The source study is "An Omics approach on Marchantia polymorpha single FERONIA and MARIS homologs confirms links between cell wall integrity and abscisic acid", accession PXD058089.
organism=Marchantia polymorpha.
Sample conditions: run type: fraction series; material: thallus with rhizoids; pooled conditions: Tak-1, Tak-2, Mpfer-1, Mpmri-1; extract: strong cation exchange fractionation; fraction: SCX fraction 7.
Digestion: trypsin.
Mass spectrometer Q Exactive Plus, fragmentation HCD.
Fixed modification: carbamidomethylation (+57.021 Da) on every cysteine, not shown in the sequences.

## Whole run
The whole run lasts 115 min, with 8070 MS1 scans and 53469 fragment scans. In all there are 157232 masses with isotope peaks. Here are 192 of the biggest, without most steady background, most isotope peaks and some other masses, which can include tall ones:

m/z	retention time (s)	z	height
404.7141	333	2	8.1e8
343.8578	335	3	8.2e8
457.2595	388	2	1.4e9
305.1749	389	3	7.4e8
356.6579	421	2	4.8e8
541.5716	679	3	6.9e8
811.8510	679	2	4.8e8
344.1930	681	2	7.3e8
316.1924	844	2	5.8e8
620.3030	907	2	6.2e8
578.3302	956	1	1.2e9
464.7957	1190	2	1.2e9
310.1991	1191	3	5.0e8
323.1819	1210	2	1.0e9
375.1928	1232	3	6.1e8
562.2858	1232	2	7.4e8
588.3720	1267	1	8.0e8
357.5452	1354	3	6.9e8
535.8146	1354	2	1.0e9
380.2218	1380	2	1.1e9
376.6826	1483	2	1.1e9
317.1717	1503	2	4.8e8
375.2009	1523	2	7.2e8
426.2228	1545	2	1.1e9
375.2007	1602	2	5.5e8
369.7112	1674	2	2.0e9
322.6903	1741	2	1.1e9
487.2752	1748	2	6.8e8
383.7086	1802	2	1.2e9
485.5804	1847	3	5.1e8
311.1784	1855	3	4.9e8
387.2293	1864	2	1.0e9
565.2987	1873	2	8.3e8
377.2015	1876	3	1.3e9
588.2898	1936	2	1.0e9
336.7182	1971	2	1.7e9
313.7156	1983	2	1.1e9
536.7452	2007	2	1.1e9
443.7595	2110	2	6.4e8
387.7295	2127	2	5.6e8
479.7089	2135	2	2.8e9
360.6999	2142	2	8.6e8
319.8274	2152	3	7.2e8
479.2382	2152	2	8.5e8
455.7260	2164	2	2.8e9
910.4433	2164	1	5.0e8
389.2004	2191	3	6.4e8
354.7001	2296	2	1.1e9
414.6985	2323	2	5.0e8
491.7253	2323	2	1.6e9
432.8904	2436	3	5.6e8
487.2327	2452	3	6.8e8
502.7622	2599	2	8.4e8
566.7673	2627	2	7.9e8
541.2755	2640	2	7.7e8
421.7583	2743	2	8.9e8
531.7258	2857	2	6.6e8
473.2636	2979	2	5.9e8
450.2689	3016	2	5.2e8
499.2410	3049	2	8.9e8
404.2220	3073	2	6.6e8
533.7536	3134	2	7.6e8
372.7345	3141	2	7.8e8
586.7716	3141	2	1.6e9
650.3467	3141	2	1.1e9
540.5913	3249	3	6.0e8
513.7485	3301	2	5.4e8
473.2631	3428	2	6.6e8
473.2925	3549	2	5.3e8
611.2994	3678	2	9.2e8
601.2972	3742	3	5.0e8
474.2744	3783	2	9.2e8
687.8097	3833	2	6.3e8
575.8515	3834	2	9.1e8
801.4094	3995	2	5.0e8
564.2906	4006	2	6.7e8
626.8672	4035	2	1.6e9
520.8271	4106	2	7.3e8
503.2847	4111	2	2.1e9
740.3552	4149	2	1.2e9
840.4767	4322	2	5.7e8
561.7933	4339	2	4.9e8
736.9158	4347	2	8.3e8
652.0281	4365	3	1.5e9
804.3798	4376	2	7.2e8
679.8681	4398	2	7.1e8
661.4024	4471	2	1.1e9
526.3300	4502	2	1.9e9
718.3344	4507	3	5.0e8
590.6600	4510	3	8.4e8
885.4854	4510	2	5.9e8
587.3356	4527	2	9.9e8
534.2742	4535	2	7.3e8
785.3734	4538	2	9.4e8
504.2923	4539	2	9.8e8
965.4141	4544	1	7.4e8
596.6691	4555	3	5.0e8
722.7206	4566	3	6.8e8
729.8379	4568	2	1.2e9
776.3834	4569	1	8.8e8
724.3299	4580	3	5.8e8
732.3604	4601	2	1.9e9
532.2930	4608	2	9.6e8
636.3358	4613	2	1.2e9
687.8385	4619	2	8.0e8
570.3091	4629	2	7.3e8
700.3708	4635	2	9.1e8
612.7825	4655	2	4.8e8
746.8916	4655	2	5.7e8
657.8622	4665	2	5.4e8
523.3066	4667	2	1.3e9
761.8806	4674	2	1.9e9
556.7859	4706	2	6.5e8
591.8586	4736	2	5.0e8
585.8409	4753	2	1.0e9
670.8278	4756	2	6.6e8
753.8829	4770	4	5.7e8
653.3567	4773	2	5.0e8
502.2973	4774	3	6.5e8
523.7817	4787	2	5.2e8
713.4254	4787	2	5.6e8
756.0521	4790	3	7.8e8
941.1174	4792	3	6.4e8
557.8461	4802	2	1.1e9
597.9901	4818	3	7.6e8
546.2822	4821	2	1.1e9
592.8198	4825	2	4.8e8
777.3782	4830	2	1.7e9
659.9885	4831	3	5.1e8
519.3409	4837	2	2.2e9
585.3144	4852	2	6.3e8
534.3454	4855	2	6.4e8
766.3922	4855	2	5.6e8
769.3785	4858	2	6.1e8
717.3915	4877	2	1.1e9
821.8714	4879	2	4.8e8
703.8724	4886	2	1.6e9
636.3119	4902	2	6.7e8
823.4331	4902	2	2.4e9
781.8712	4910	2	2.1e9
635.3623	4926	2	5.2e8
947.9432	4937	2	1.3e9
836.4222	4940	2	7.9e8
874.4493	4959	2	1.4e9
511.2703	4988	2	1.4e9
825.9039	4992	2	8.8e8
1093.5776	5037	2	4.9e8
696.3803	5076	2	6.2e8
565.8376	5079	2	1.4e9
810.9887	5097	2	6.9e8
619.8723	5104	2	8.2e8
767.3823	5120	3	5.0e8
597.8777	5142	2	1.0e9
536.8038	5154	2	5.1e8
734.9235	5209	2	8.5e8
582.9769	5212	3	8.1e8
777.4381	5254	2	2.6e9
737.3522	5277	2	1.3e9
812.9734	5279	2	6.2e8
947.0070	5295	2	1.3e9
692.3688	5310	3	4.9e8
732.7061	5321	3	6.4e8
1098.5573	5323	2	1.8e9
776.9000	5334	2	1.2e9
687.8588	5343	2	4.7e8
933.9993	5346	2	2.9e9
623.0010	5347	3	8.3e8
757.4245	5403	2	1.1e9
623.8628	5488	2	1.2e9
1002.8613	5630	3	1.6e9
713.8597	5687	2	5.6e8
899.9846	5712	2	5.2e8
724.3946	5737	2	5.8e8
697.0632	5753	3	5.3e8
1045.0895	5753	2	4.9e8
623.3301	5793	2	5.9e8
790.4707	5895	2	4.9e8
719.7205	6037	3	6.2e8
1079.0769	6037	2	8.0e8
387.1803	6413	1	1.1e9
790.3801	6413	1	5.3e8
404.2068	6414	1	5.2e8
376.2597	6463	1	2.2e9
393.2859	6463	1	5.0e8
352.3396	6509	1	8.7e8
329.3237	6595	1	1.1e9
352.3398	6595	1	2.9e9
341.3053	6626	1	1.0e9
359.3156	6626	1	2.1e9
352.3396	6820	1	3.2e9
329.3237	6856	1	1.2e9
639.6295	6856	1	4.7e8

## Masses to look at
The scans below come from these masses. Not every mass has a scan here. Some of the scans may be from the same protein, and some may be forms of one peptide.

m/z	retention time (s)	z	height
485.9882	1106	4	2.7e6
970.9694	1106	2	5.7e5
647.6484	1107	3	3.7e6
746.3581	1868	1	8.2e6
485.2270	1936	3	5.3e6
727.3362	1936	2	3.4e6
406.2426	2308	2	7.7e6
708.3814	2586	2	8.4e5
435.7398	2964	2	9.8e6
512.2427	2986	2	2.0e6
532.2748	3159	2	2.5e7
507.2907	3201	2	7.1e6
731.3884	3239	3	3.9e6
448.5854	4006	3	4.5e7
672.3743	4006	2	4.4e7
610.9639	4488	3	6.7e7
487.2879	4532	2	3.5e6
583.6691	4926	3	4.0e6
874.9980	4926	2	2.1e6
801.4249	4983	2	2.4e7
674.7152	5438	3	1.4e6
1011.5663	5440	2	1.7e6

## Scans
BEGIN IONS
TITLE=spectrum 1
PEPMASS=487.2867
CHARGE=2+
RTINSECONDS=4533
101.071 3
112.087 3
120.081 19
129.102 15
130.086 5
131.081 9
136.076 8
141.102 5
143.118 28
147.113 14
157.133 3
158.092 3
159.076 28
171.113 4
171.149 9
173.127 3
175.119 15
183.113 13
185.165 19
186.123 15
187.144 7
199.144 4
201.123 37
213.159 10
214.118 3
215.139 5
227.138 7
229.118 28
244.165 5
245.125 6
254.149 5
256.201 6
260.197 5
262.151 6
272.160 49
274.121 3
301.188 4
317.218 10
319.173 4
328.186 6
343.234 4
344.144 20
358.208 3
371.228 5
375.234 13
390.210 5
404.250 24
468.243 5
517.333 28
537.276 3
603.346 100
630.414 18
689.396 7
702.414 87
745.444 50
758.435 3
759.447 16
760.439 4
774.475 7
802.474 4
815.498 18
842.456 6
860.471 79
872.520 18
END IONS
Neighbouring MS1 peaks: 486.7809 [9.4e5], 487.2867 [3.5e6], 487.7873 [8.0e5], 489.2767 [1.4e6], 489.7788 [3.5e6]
Peak annotations: 175.119 = y1 +R, 262.151 = y2 +S, 375.234 = y3 +I, 603.346 = y5 +DI, 702.414 = y6 +V, 815.498 = y7 +L, 872.520 = y8 +G, 159.076 = b2 +TG, 272.160 = b3 +L, 371.228 = b4 +V, 158.092 = y1-NH3, 245.125 = y2-NH3, 358.208 = y3-NH3, 254.149 = b3-H2O, 468.243 = b5-H2O, 131.081 = a2, 244.165 = a3, 343.234 = a4, 328.186 = int LVD, 112.087 = imm(R-NH3)
Potential peptides:
#1 TGLVDIISR (confidence 90%)
#2 IDDILSGLK (confidence 10%)
Source protein: DNA-directed RNA polymerase RpoA/D/Rpb3-type domain-containing protein (AXG93_1299s1200, A0A176WQD0)

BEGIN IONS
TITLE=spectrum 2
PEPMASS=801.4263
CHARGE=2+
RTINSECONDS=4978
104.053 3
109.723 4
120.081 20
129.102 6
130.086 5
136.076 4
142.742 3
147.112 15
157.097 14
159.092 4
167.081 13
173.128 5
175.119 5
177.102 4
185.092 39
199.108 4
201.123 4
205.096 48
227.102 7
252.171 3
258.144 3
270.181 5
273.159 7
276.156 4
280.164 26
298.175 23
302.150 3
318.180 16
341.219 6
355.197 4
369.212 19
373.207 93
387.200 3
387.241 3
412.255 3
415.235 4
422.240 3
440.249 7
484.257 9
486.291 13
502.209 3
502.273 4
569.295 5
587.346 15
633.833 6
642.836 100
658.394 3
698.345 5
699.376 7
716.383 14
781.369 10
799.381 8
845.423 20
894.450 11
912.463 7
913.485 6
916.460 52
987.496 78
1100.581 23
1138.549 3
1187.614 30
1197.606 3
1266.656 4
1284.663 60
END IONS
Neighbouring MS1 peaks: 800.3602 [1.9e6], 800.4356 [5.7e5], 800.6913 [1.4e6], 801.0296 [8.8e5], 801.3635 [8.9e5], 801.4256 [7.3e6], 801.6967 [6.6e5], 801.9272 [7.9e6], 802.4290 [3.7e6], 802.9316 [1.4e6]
Peak annotations: 147.112 = y1 +K, 276.156 = y2 +E, 373.207 = y3 +P, 486.291 = y4 +L, 716.383 = y6 +ET, 845.423 = y7 +E, 916.460 = y8 +A, 987.496 = y9 +A, 1100.581 = y10 +I, 1187.614 = y11 +S, 1284.663 = y12 +P, 642.836 = y12++, 699.376 = y13++ +L, 205.096 = b2 +FG, 318.180 = b3 +L, 415.235 = b4 +P, 129.102 = y1-H2O, 130.086 = y1-NH3, 258.144 = y2-H2O, 355.197 = y3-H2O, 1266.656 = y12-H2O, 633.833 = y12-H2O++, 484.257 = b5-H2O, 177.102 = a2, 387.241 = a4, 157.097 = int PS-CO, 167.081 = int PS-H2O, 173.128 = int SI-CO, 185.092 = int PS, 199.108 = int PE-CO, 201.123 = int SI, 227.102 = int PE, 280.164 = int LPS-H2O, 298.175 = int LPS, 369.212 = int PSIA, 440.249 = int PSIAA, 569.295 = int PSIAAE, 120.081 = imm(F)
Potential peptides:
#1 FGLPSIAAEETLPEK (confidence 99%)
Source protein: MHD domain-containing protein (AXG93_4368s1540, A0A176VY07)

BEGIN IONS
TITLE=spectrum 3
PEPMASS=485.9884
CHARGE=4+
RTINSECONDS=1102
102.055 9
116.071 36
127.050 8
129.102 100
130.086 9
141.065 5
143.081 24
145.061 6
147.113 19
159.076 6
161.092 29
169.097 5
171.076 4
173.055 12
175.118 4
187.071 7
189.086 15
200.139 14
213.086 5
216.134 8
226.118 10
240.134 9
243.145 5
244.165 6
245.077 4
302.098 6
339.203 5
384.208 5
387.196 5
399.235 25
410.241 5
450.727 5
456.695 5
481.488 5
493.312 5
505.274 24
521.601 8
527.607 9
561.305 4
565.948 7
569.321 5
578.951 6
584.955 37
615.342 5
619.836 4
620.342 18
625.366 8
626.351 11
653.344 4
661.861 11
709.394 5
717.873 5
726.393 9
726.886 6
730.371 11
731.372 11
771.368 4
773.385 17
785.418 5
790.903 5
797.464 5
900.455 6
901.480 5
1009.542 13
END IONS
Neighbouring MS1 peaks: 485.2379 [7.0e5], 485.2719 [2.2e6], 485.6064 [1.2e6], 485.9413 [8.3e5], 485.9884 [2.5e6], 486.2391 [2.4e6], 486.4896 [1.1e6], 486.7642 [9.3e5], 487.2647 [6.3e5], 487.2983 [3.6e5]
Peak annotations: 147.113 = y1 +K, 797.464 = y7, 399.235 = y7++, 1009.542 = y9 +PD, 505.274 = y9++, 569.321 = y10++ +K, 626.351 = y11++ +N, 661.861 = y12++ +A, 790.903 = y14++ +EE, 527.607 = y14+++, 565.948 = y15+++ +D, 584.955 = y16+++ +G, 189.086 = b2 +ST, 129.102 = y1-H2O, 130.086 = y1-NH3, 709.394 = y6-NH3, 653.344 = y12-NH3++, 717.873 = y13-NH3++, 171.076 = b2-H2O, 161.092 = a2, 481.488 = parent-H2O++++, 302.098 = int GDE, 102.055 = imm(E)
Potential peptides:
#1 STGDEEANKPDAPRPTQK (confidence 99%)
Source protein: Mg-protoporphyrin IX chelatase (AXG93_93s1460, A0A176WSA2)

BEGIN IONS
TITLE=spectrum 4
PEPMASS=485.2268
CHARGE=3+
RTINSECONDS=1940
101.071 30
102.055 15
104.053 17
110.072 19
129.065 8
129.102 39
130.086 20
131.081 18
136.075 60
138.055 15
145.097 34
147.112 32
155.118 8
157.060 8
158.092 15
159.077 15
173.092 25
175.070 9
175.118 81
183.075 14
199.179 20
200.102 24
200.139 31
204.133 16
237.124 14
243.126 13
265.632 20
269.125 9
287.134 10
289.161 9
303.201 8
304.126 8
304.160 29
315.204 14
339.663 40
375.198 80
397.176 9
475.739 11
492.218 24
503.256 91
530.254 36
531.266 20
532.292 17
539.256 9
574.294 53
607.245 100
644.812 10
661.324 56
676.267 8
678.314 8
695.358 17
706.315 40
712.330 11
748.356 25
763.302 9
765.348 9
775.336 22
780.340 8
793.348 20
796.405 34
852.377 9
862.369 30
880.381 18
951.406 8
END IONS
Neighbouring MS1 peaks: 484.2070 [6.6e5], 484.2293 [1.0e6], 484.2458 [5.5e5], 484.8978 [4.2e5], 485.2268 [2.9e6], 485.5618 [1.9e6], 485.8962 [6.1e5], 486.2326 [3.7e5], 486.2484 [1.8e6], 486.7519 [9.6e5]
Peak annotations: 175.118 = y1 +R, 304.160 = y2 +E, 375.198 = y3 +A, 503.256 = y4 +Q, 574.294 = y5 +A, 661.324 = y6 +S, 748.356 = y7 +S, 492.218 = b4, 607.245 = b5 +D, 304.126 = b5++, 706.315 = b6 +V, 793.348 = b7 +S, 397.176 = b7++, 880.381 = b8 +S, 951.406 = b9 +A, 158.092 = y1-NH3, 287.134 = y2-NH3, 243.126 = y4-H2O++, 775.336 = b7-H2O, 862.369 = b8-H2O, 765.348 = a7, 852.377 = a8, 131.081 = int SA-CO, 157.060 = int SS-H2O, 159.077 = int SA, 175.070 = int SS, 200.102 = int AQ, 101.071 = imm(Q), 102.055 = imm(E), 136.075 = imm(Y)
Potential peptides:
#1 DYRGDVSSAQAER (confidence 99%)
Source protein: MHD domain-containing protein (AXG93_4368s1540, A0A176VY07)

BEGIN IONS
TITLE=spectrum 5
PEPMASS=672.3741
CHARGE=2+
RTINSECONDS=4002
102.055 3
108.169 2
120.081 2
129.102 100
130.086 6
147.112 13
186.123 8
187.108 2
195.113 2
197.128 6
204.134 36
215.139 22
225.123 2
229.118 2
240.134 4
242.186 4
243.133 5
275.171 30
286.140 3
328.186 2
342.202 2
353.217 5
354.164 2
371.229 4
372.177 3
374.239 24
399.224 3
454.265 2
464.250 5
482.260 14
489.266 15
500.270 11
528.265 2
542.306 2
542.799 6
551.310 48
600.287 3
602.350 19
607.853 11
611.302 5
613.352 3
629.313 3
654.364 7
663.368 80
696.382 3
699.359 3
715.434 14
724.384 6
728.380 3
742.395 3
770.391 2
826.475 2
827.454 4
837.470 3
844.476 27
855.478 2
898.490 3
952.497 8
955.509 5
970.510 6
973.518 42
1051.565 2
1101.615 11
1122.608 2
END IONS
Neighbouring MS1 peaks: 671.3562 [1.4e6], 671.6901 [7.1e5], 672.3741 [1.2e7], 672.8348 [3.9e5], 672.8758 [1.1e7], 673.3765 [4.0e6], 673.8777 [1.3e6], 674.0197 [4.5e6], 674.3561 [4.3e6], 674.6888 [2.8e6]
Peak annotations: 147.112 = y1 +K, 204.134 = y2 +G, 275.171 = y3 +A, 374.239 = y4 +V, 489.266 = y5 +D, 602.350 = y6 +L, 715.434 = y7 +I, 844.476 = y8 +E, 973.518 = y9 +E, 1101.615 = y10 +K, 551.310 = y10++, 607.853 = y11++ +L, 243.133 = b2 +EL, 371.229 = b3 +K, 500.270 = b4 +E, 629.313 = b5 +E, 742.395 = b6 +I, 855.478 = b7 +L, 970.510 = b8 +D, 129.102 = y1-H2O, 130.086 = y1-NH3, 186.123 = y2-H2O, 187.108 = y2-NH3, 827.454 = y8-NH3, 955.509 = y9-H2O, 542.306 = y10-H2O++, 542.799 = y10-NH3++, 225.123 = b2-H2O, 353.217 = b3-H2O, 482.260 = b4-H2O, 611.302 = b5-H2O, 724.384 = b6-H2O, 837.470 = b7-H2O, 952.497 = b8-H2O, 1051.565 = b9-H2O, 1122.608 = b10-H2O, 102.055 = a1, 215.139 = a2, 663.368 = parent-H2O++, 229.118 = int LD, 242.186 = int LK, 286.140 = int DVA, 328.186 = int LDV, 342.202 = int ILD, 354.164 = int EEI-H2O, 372.177 = int EEI, 399.224 = int LDVA
Potential peptides:
#1 ELKEEILDVAGK (confidence 99%)
Source protein: Mg-protoporphyrin IX chelatase (AXG93_93s1460, A0A176WSA2)

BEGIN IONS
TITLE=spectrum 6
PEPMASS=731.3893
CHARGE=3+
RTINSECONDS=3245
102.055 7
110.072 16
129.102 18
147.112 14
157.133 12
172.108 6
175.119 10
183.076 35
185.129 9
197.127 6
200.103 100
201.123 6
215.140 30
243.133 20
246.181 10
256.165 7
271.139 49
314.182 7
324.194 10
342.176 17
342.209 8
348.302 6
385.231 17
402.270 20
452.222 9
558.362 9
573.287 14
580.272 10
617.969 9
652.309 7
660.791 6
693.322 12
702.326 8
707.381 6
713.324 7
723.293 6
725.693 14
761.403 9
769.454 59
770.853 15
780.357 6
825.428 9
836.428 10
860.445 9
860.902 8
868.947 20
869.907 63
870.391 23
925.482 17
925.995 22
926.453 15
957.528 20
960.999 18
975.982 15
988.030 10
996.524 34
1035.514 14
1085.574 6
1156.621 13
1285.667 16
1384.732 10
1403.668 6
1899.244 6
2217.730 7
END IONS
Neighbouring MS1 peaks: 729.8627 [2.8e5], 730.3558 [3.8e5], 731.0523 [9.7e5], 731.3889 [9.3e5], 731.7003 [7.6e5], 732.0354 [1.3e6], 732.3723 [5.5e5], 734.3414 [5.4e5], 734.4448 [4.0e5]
Peak annotations: 147.112 = y1 +K, 246.181 = y2 +V, 402.270 = y4 +GV, 558.362 = y6 +GV, 769.454 = y8 +PN, 385.231 = y8++, 957.528 = y10 +ST, 1156.621 = y12 +AQ, 1285.667 = y13 +E, 1384.732 = y14 +V, 761.403 = y15++ +H, 825.428 = y17++ +AG, 868.947 = y18++ +S, 925.482 = y19++ +I, 960.999 = y20++ +A, 996.524 = y21++ +A, 200.103 = b2 +AQ, 271.139 = b3 +A, 342.176 = b4 +A, 1035.514 = b11, 129.102 = y1-H2O, 860.445 = y18-NH3++, 183.076 = b2-NH3, 172.108 = a2, 314.182 = a4, 157.133 = int AI-CO, 185.129 = int AI, 201.123 = int IS, 256.165 = int AAI, 102.055 = imm(E), 110.072 = imm(H)
Potential peptides:
#1 AQAAISAGHVEAQSTPNGVGVVK picked at isotope +1 (confidence 99%)
Source protein: Phosphofructokinase domain-containing protein (AXG93_3490s1000, A0A176W396)

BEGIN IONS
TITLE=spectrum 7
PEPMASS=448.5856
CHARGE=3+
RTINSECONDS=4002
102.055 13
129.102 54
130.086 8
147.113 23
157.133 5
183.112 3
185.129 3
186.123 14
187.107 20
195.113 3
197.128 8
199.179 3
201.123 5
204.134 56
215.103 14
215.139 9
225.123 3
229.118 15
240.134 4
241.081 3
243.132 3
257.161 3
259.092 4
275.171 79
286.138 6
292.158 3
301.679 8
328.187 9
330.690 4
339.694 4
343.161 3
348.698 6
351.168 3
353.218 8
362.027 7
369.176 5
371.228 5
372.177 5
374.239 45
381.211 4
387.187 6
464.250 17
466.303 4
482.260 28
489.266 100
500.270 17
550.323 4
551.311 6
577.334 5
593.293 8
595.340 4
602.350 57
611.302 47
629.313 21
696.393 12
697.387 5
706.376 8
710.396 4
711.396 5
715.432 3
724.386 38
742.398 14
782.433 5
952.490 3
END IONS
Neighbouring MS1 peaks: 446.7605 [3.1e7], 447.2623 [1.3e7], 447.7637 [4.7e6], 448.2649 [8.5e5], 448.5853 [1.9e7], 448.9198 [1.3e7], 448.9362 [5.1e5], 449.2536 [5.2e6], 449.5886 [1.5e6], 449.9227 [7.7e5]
The same neutral mass as scan 5, at another charge and at about the same time. Recurring here: scan 5's y1, y2, y3, y4, y5, y6, y7 and y10++.
Peak annotations: 147.113 = y1 +K, 204.134 = y2 +G, 275.171 = y3 +A, 374.239 = y4 +V, 489.266 = y5 +D, 602.350 = y6 +L, 301.679 = y6++, 715.432 = y7 +I, 551.311 = y10++ +KEE, 243.132 = b2 +EL, 371.228 = b3 +K, 500.270 = b4 +E, 629.313 = b5 +E, 742.398 = b6 +I, 129.102 = y1-H2O, 130.086 = y1-NH3, 186.123 = y2-H2O, 187.107 = y2-NH3, 257.161 = y3-H2O, 225.123 = b2-H2O, 353.218 = b3-H2O, 482.260 = b4-H2O, 611.302 = b5-H2O, 724.386 = b6-H2O, 952.490 = b8-H2O, 102.055 = a1, 215.139 = a2, 201.123 = int LD-CO, 215.103 = int DV, 229.118 = int LD, 241.081 = int EE-H2O, 259.092 = int EE, 286.138 = int DVA, 328.187 = int LDV, 343.161 = int DVAG, 369.176 = int KEE-H2O, 372.177 = int EEI, 387.187 = int KEE
Potential peptides:
#1 ELKEEILDVAGK (confidence 99%)
Source protein: Mg-protoporphyrin IX chelatase (AXG93_93s1460, A0A176WSA2)

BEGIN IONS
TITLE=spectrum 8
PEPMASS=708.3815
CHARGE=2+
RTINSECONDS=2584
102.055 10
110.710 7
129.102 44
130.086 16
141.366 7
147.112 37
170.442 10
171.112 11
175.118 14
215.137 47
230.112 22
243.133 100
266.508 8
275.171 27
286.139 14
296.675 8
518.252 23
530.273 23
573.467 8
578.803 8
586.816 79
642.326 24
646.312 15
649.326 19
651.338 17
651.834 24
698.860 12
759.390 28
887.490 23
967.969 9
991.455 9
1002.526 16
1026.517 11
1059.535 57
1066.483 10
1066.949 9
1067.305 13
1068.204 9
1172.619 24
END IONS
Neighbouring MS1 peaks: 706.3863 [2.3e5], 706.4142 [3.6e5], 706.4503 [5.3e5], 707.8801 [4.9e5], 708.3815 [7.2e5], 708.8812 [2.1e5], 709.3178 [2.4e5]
Peak annotations: 147.112 = y1 +K, 275.171 = y3 +GA, 518.252 = y5 +NE, 646.312 = y6 +Q, 759.390 = y7 +L, 887.490 = y8 +K, 1002.526 = y9 +D, 1059.535 = y10 +G, 530.273 = y10++, 1172.619 = y11 +I, 586.816 = y11++, 651.338 = y12++ +E, 243.133 = b2 +LE, 129.102 = y1-H2O, 130.086 = y1-NH3, 642.326 = y12-H2O++, 215.137 = a2, 171.112 = int IG, 286.139 = int IGD, 102.055 = imm(E), 651.834 = y12++ iso1
Potential peptides:
#1 LEIGDKLQNEGAK picked at isotope +1 (confidence 99%)
Source protein: Uncharacterized protein (AXG93_1478s1110, A0A176VKS8)

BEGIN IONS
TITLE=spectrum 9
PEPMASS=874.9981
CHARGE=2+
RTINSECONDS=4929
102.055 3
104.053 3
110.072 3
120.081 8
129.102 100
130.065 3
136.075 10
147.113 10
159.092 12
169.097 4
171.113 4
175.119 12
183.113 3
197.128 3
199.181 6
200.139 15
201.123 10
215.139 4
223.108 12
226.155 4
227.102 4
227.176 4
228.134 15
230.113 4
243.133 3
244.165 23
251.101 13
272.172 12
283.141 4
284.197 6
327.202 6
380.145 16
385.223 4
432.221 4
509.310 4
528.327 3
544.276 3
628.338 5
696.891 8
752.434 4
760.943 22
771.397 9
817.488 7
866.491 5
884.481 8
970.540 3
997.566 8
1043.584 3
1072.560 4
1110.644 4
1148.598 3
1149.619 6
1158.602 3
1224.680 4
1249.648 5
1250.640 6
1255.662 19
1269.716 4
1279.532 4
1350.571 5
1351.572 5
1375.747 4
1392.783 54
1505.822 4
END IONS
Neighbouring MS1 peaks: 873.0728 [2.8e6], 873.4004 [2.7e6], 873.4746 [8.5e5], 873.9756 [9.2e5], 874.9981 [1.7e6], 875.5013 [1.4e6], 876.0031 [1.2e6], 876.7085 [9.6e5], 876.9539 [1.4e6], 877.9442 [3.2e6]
Peak annotations: 147.113 = y1 +K, 244.165 = y2 +P, 544.276 = y5 +NGE, 771.397 = y7 +NL, 884.481 = y8 +I, 997.566 = y9 +L, 1110.644 = y10 +L, 1224.680 = y11 +N, 1392.783 = y13 +PA, 696.891 = y13++, 760.943 = y14++ +K, 817.488 = y15++ +I, 752.434 = b7, 1505.822 = b14, 129.102 = y1-H2O, 226.155 = y2-H2O, 1375.747 = y13-NH3, 201.123 = a2, 866.491 = parent-NH3++, 283.141 = int PAN, 509.310 = int PANLL, 102.055 = imm(E)
Potential peptides:
#1 DIKPANLLINLNGEPK (confidence 99%)
Source protein: mitogen-activated protein kinase kinase (Mp_1g20240, A0AAF6AS73)
Further peaks fit a co-eluting peptide: SYELPDGQVITIGAER, charge 2, m/z 874.45; its peaks: 175.119 = y1, 251.101 = b2, 380.145 = b3, 432.221 = y4, 1043.584 = y10, 1158.602 = y11, 1255.662 = y12

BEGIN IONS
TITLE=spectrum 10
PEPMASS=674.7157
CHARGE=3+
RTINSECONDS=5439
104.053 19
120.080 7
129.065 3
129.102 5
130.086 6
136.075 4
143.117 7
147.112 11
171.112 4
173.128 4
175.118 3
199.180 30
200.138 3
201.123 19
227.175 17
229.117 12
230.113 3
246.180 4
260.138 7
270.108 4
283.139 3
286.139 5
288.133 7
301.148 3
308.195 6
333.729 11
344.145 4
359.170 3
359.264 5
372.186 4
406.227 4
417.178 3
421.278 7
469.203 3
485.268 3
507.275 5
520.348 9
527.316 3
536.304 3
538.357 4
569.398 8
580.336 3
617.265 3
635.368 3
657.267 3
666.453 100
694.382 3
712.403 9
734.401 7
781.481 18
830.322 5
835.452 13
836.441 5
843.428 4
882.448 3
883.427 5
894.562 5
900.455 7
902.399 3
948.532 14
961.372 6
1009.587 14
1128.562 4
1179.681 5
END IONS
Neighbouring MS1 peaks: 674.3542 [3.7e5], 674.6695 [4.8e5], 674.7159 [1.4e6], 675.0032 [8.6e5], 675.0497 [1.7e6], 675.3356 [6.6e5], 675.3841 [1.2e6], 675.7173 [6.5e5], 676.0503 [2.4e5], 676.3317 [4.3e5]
Peak annotations: 147.112 = y1 +K, 246.180 = y2 +V, 359.264 = y3 +L, 569.398 = y5 +PI, 666.453 = y6 +P, 333.729 = y6++, 781.481 = y7 +D, 894.562 = y8 +I, 1009.587 = y9 +D, 1179.681 = y11 +GI, 227.175 = b2 +II, 527.316 = b6, 712.403 = b8 +AN, 843.428 = b9 +M, 900.455 = b10 +G, 1128.562 = b12 +ID, 129.102 = y1-H2O, 130.086 = y1-NH3, 580.336 = b7-H2O, 694.382 = b8-H2O, 882.448 = b10-H2O, 883.427 = b10-NH3, 199.180 = a2, 129.065 = int AG, 143.117 = int GI-CO, 171.112 = int GI, 201.123 = int ID-CO, 229.117 = int ID, 230.113 = int AGT, 286.139 = int GID, 301.148 = int AGTA, 308.195 = int PPI, 344.145 = int DID, 417.178 = int MGID, 421.278 = int PPIL, 520.348 = int PPILV, 104.053 = imm(M)
Potential peptides:
#1 IIAGTAANMGIDIDPPILVK (confidence 99%)
Source protein: Large ribosomal subunit protein uL11c (AXG93_2035s1510, A0A176VQ30)

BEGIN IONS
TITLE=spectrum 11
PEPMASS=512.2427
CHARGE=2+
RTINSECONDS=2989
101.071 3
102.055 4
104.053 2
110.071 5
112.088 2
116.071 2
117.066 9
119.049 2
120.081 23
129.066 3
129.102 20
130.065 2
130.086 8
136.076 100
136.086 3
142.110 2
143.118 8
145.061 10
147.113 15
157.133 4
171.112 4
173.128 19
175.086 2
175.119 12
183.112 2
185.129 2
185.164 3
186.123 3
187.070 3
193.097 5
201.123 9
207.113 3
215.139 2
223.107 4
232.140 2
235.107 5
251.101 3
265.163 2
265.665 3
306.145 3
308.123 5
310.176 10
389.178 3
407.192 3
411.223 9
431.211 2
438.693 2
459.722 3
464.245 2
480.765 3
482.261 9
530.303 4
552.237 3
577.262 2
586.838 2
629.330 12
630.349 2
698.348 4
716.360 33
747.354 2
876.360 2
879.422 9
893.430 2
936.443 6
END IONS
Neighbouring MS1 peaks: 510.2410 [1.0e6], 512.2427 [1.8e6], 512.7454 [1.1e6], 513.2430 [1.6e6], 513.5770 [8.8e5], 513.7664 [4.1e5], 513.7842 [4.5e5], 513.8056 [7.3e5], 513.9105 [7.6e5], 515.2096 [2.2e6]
Peak annotations: 147.113 = y1 +K, 310.176 = y2 +Y, 411.223 = y3 +T, 482.261 = y4 +A, 629.330 = y5 +F, 716.360 = y6 +S, 879.422 = y7 +Y, 936.443 = y8 +G, 145.061 = b2 +SG, 308.123 = b3 +Y, 129.102 = y1-H2O, 130.086 = y1-NH3, 464.245 = y4-H2O, 698.348 = y6-H2O, 431.211 = y7-H2O++, 459.722 = y8-H2O++, 117.066 = a2, 207.113 = int SF-CO, 223.107 = int YS-CO, 235.107 = int SF, 251.101 = int YS, 306.145 = int SFA, 407.192 = int SFAT, 120.081 = imm(F), 136.076 = imm(Y)
Potential peptides:
#1 SGYSFATYK (confidence 99%)
Source protein: Glucose-induced degradation protein 4 homolog (AXG93_698s1150, A0A176VHW5)

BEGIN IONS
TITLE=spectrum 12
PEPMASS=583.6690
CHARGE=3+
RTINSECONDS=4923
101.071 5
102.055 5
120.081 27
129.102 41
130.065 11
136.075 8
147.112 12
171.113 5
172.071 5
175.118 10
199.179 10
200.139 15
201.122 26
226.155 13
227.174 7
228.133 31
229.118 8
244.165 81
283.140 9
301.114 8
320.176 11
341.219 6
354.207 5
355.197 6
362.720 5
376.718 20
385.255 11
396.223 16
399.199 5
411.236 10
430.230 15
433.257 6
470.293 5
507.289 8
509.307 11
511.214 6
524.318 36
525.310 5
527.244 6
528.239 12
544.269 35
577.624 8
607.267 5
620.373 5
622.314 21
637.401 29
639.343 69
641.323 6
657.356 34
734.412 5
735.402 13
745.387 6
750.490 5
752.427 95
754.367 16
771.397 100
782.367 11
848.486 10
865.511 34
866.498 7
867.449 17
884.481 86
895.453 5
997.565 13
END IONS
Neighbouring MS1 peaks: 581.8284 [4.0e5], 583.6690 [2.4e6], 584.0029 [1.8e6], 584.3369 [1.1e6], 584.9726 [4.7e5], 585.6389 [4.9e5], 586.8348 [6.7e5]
The same neutral mass as scan 9, at another charge and at about the same time. The peaks in common include that scan's b7, y1, y2, y5, y7, y8 and y9.
Peak annotations: 147.112 = y1 +K, 244.165 = y2 +P, 430.230 = y4 +GE, 544.269 = y5 +N, 657.356 = y6 +L, 771.397 = y7 +N, 884.481 = y8 +I, 997.565 = y9 +L, 229.118 = b2 +DI, 639.343 = b6, 320.176 = b6++, 752.427 = b7 +L, 376.718 = b7++, 865.511 = b8 +L, 433.257 = b8++, 129.102 = y1-H2O, 226.155 = y2-H2O, 355.197 = y3-H2O, 527.244 = y5-NH3, 754.367 = y7-NH3, 867.449 = y8-NH3, 507.289 = b5-H2O, 622.314 = b6-NH3, 734.412 = b7-H2O, 735.402 = b7-NH3, 848.486 = b8-NH3, 201.122 = a2, 172.071 = int NG, 199.179 = int LL-CO, 200.139 = int NL-CO, 227.174 = int LL, 228.133 = int NL, 283.140 = int PAN, 301.114 = int NGE, 341.219 = int NLL, 396.223 = int PANL, 399.199 = int NLNG, 411.236 = int KPAN, 509.307 = int PANLL, 102.055 = imm(E)
Potential peptides:
#1 DIKPANLLINLNGEPK (confidence 99%)
Source protein: mitogen-activated protein kinase kinase (Mp_1g20240, A0AAF6AS73)

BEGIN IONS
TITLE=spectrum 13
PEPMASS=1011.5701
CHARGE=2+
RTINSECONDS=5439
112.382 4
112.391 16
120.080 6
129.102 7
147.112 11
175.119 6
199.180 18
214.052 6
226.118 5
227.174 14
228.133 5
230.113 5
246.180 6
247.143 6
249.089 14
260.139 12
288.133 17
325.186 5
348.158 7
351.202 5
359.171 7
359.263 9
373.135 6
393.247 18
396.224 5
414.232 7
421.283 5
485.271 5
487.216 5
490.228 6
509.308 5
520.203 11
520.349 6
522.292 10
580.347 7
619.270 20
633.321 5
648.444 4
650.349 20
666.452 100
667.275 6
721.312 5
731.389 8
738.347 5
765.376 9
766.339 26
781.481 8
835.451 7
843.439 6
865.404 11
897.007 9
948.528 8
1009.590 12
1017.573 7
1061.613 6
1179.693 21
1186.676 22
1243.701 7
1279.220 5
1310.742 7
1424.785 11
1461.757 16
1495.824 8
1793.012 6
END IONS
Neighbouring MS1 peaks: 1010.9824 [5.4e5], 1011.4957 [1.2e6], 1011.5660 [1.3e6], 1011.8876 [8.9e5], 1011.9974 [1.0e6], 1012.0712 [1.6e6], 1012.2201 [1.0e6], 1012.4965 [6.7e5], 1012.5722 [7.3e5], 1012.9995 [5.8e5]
Same neutral mass as scan 10, at another charge and at about the same time. Recurring here: scan 10's b9, y1, y2, y3, y6, y7, y9 and y11.
Peak annotations: 147.112 = y1 +K, 246.180 = y2 +V, 359.263 = y3 +L, 666.452 = y6 +PPI, 781.481 = y7 +D, 1009.590 = y9 +DI, 1179.693 = y11 +GI, 1310.742 = y12 +M, 1424.785 = y13 +N, 1495.824 = y14 +A, 227.174 = b2 +II, 843.439 = b9, 129.102 = y1-H2O, 509.308 = b6-H2O, 580.347 = b7-H2O, 199.180 = a2, 230.113 = int AGT, 421.283 = int PPIL, 520.349 = int PPILV
Potential peptides:
#1 IIAGTAANMGIDIDPPILVK (confidence 99%)
Source protein: Large ribosomal subunit protein uL11c (AXG93_2035s1510, A0A176VQ30)

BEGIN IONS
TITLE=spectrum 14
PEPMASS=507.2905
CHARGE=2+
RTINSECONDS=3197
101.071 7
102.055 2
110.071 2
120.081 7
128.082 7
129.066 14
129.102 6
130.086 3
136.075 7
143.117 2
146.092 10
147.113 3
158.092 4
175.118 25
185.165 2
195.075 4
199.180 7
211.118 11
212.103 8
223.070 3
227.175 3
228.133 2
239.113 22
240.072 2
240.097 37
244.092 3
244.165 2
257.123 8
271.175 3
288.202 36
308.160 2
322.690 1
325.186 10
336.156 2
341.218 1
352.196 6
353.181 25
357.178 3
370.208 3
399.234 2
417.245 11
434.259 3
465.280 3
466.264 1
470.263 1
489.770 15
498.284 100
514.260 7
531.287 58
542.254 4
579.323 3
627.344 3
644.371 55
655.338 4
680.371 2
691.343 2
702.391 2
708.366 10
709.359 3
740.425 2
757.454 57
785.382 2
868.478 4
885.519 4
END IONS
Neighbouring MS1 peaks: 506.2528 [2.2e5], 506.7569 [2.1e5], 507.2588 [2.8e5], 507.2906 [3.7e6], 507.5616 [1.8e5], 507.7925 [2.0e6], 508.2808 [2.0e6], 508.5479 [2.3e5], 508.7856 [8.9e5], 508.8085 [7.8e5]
Peak annotations: 175.118 = y1 +R, 288.202 = y2 +I, 417.245 = y3 +E, 531.287 = y4 +N, 644.371 = y5 +L, 322.690 = y5++, 757.454 = y6 +L, 885.519 = y7 +Q, 257.123 = b2 +QQ, 370.208 = b3 +L, 158.092 = y1-NH3, 271.175 = y2-NH3, 399.234 = y3-H2O, 514.260 = y4-NH3, 627.344 = y5-NH3, 740.425 = y6-NH3, 434.259 = y7-H2O++, 239.113 = b2-H2O, 240.097 = b2-NH3, 352.196 = b3-H2O, 353.181 = b3-NH3, 465.280 = b4-H2O, 466.264 = b4-NH3, 579.323 = b5-H2O, 708.366 = b6-H2O, 101.071 = a1, 498.284 = parent-H2O++, 199.180 = int LL-CO, 227.175 = int LL, 228.133 = int LN, 244.092 = int NE, 341.218 = int LLN, 357.178 = int LNE, 470.263 = int LLNE, 102.055 = imm(E)
Potential peptides:
#1 QQLLNEIR (confidence 99%)
Source protein: mitogen-activated protein kinase kinase (Mp_1g20240, A0AAF6AS73)

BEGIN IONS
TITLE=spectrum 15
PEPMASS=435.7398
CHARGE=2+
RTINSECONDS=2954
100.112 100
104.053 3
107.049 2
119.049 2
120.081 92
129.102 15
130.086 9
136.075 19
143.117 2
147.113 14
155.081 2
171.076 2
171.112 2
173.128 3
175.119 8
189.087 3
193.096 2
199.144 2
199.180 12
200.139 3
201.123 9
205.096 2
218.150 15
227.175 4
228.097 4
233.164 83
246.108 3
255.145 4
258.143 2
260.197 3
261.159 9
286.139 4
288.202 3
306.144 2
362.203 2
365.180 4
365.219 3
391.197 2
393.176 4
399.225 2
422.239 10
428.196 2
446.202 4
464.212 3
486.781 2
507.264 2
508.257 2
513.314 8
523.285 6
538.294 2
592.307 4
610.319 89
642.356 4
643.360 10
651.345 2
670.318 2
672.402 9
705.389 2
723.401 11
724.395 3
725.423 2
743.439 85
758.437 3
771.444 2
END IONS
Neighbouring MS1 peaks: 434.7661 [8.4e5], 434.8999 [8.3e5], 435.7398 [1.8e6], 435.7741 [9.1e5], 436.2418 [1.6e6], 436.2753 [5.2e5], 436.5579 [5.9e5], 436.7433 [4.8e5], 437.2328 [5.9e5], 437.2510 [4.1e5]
Peak annotations: 147.113 = y1 +K, 218.150 = y2 +A, 365.219 = y3 +F, 422.239 = y4 +G, 523.285 = y5 +T, 610.319 = y6 +S, 723.401 = y7 +I, 362.203 = y7++, 261.159 = b2 +FI, 129.102 = y1-H2O, 130.086 = y1-NH3, 200.139 = y2-H2O, 201.123 = y2-NH3, 592.307 = y6-H2O, 705.389 = y7-H2O, 233.164 = a2, 171.076 = int ST-H2O, 189.087 = int ST, 205.096 = int GF, 228.097 = int STG-H2O, 246.108 = int STG, 306.144 = int TGF, 393.176 = int STGF, 120.081 = imm(F)
Potential peptides:
#1 FISTGFAK (confidence 99%)
Source protein: Mg-protoporphyrin IX chelatase (AXG93_93s1460, A0A176WSA2)

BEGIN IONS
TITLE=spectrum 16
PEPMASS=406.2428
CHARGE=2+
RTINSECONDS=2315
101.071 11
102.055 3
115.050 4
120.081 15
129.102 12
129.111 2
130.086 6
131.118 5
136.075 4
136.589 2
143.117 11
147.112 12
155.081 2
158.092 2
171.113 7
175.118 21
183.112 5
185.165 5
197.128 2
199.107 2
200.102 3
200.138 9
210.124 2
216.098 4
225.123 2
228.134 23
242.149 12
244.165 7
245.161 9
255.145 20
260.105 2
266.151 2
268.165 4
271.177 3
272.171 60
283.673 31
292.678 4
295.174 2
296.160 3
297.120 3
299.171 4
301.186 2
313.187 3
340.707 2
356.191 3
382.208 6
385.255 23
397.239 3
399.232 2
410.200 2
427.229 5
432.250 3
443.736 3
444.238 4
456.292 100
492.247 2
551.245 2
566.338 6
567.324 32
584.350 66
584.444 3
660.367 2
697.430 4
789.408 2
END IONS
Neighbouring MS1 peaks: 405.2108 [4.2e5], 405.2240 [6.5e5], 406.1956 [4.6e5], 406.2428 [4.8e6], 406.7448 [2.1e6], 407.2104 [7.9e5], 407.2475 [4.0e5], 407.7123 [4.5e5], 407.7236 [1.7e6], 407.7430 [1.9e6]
Peak annotations: 175.118 = y1 +R, 272.171 = y2 +P, 385.255 = y3 +I, 456.292 = y4 +A, 584.350 = y5 +Q, 292.678 = y5++, 697.430 = y6 +L, 115.050 = b2 +GG, 228.134 = b3 +L, 356.191 = b4 +Q, 427.229 = b5 +A, 158.092 = y1-NH3, 255.145 = y2-NH3, 567.324 = y5-NH3, 340.707 = y6-NH3++, 210.124 = b3-H2O, 410.200 = b5-NH3, 200.138 = a3, 399.232 = a5, 397.239 = parent-H2O++, 143.117 = int GL-CO, 171.113 = int GL, 200.102 = int QA, 242.149 = int LQ, 299.171 = int GLQ, 313.187 = int LQA, 101.071 = imm(Q)
Potential peptides:
#1 GGLQAIPR (confidence 99%)
Source protein: Phosphofructokinase domain-containing protein (AXG93_3490s1000, A0A176W396)

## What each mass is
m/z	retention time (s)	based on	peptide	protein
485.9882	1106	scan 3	STGDEEANKPDAPRPTQK	Mg-protoporphyrin IX chelatase (A0A176WSA2)
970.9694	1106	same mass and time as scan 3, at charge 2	STGDEEANKPDAPRPTQK	Mg-protoporphyrin IX chelatase (A0A176WSA2)
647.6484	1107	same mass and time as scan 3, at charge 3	STGDEEANKPDAPRPTQK	Mg-protoporphyrin IX chelatase (A0A176WSA2)
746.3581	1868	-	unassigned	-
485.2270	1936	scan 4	DYRGDVSSAQAER	MHD domain-containing protein (A0A176VY07)
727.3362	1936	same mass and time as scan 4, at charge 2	DYRGDVSSAQAER	MHD domain-containing protein (A0A176VY07)
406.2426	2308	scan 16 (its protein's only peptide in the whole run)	GGLQAIPR	Phosphofructokinase domain-containing protein (A0A176W396) (rests on one peptide)
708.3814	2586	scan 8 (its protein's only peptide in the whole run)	LEIGDKLQNEGAK picked at isotope +1	Uncharacterized protein (A0A176VKS8) (rests on one peptide)
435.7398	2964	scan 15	FISTGFAK	Mg-protoporphyrin IX chelatase (A0A176WSA2)
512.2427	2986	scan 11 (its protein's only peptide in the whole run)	SGYSFATYK	Glucose-induced degradation protein 4 homolog (A0A176VHW5) (rests on one peptide)
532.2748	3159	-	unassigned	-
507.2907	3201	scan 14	QQLLNEIR	mitogen-activated protein kinase kinase (A0AAF6AS73)
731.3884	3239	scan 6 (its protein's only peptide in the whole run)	AQAAISAGHVEAQSTPNGVGVVK picked at isotope +1	Phosphofructokinase domain-containing protein (A0A176W396) (rests on one peptide)
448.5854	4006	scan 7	ELKEEILDVAGK	Mg-protoporphyrin IX chelatase (A0A176WSA2)
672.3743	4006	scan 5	ELKEEILDVAGK	Mg-protoporphyrin IX chelatase (A0A176WSA2)
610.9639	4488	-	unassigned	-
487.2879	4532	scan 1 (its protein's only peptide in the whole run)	TGLVDIISR	DNA-directed RNA polymerase RpoA/D/Rpb3-type domain-containing protein (A0A176WQD0) (rests on one peptide)
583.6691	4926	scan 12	DIKPANLLINLNGEPK	mitogen-activated protein kinase kinase (A0AAF6AS73)
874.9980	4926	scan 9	DIKPANLLINLNGEPK	mitogen-activated protein kinase kinase (A0AAF6AS73)
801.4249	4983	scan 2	FGLPSIAAEETLPEK	MHD domain-containing protein (A0A176VY07)
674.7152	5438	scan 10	IIAGTAANMGIDIDPPILVK	Large ribosomal subunit protein uL11c (A0A176VQ30)
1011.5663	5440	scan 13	IIAGTAANMGIDIDPPILVK	Large ribosomal subunit protein uL11c (A0A176VQ30)

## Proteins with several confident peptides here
- Scans 2 and 4: 2 peptides of MHD domain-containing protein (AXG93_4368s1540, A0A176VY07). These scans cover residues 22-34 and 382-396 of its 447 residues.
- Scans 3, 5, 7 and 15: 3 peptides of Mg-protoporphyrin IX chelatase (AXG93_93s1460, A0A176WSA2). These scans cover residues 685-714 and 731-738 of its 773 residues.
- Scans 6 and 16: 2 peptides of Phosphofructokinase domain-containing protein (AXG93_3490s1000, A0A176W396). These scans cover residues 94-101 and 316-338 of its 560 residues.
- Scans 9, 12 and 14: 2 peptides of mitogen-activated protein kinase kinase (Mp_1g20240, A0AAF6AS73). These scans cover residues 126-133 and 210-225 of its 518 residues.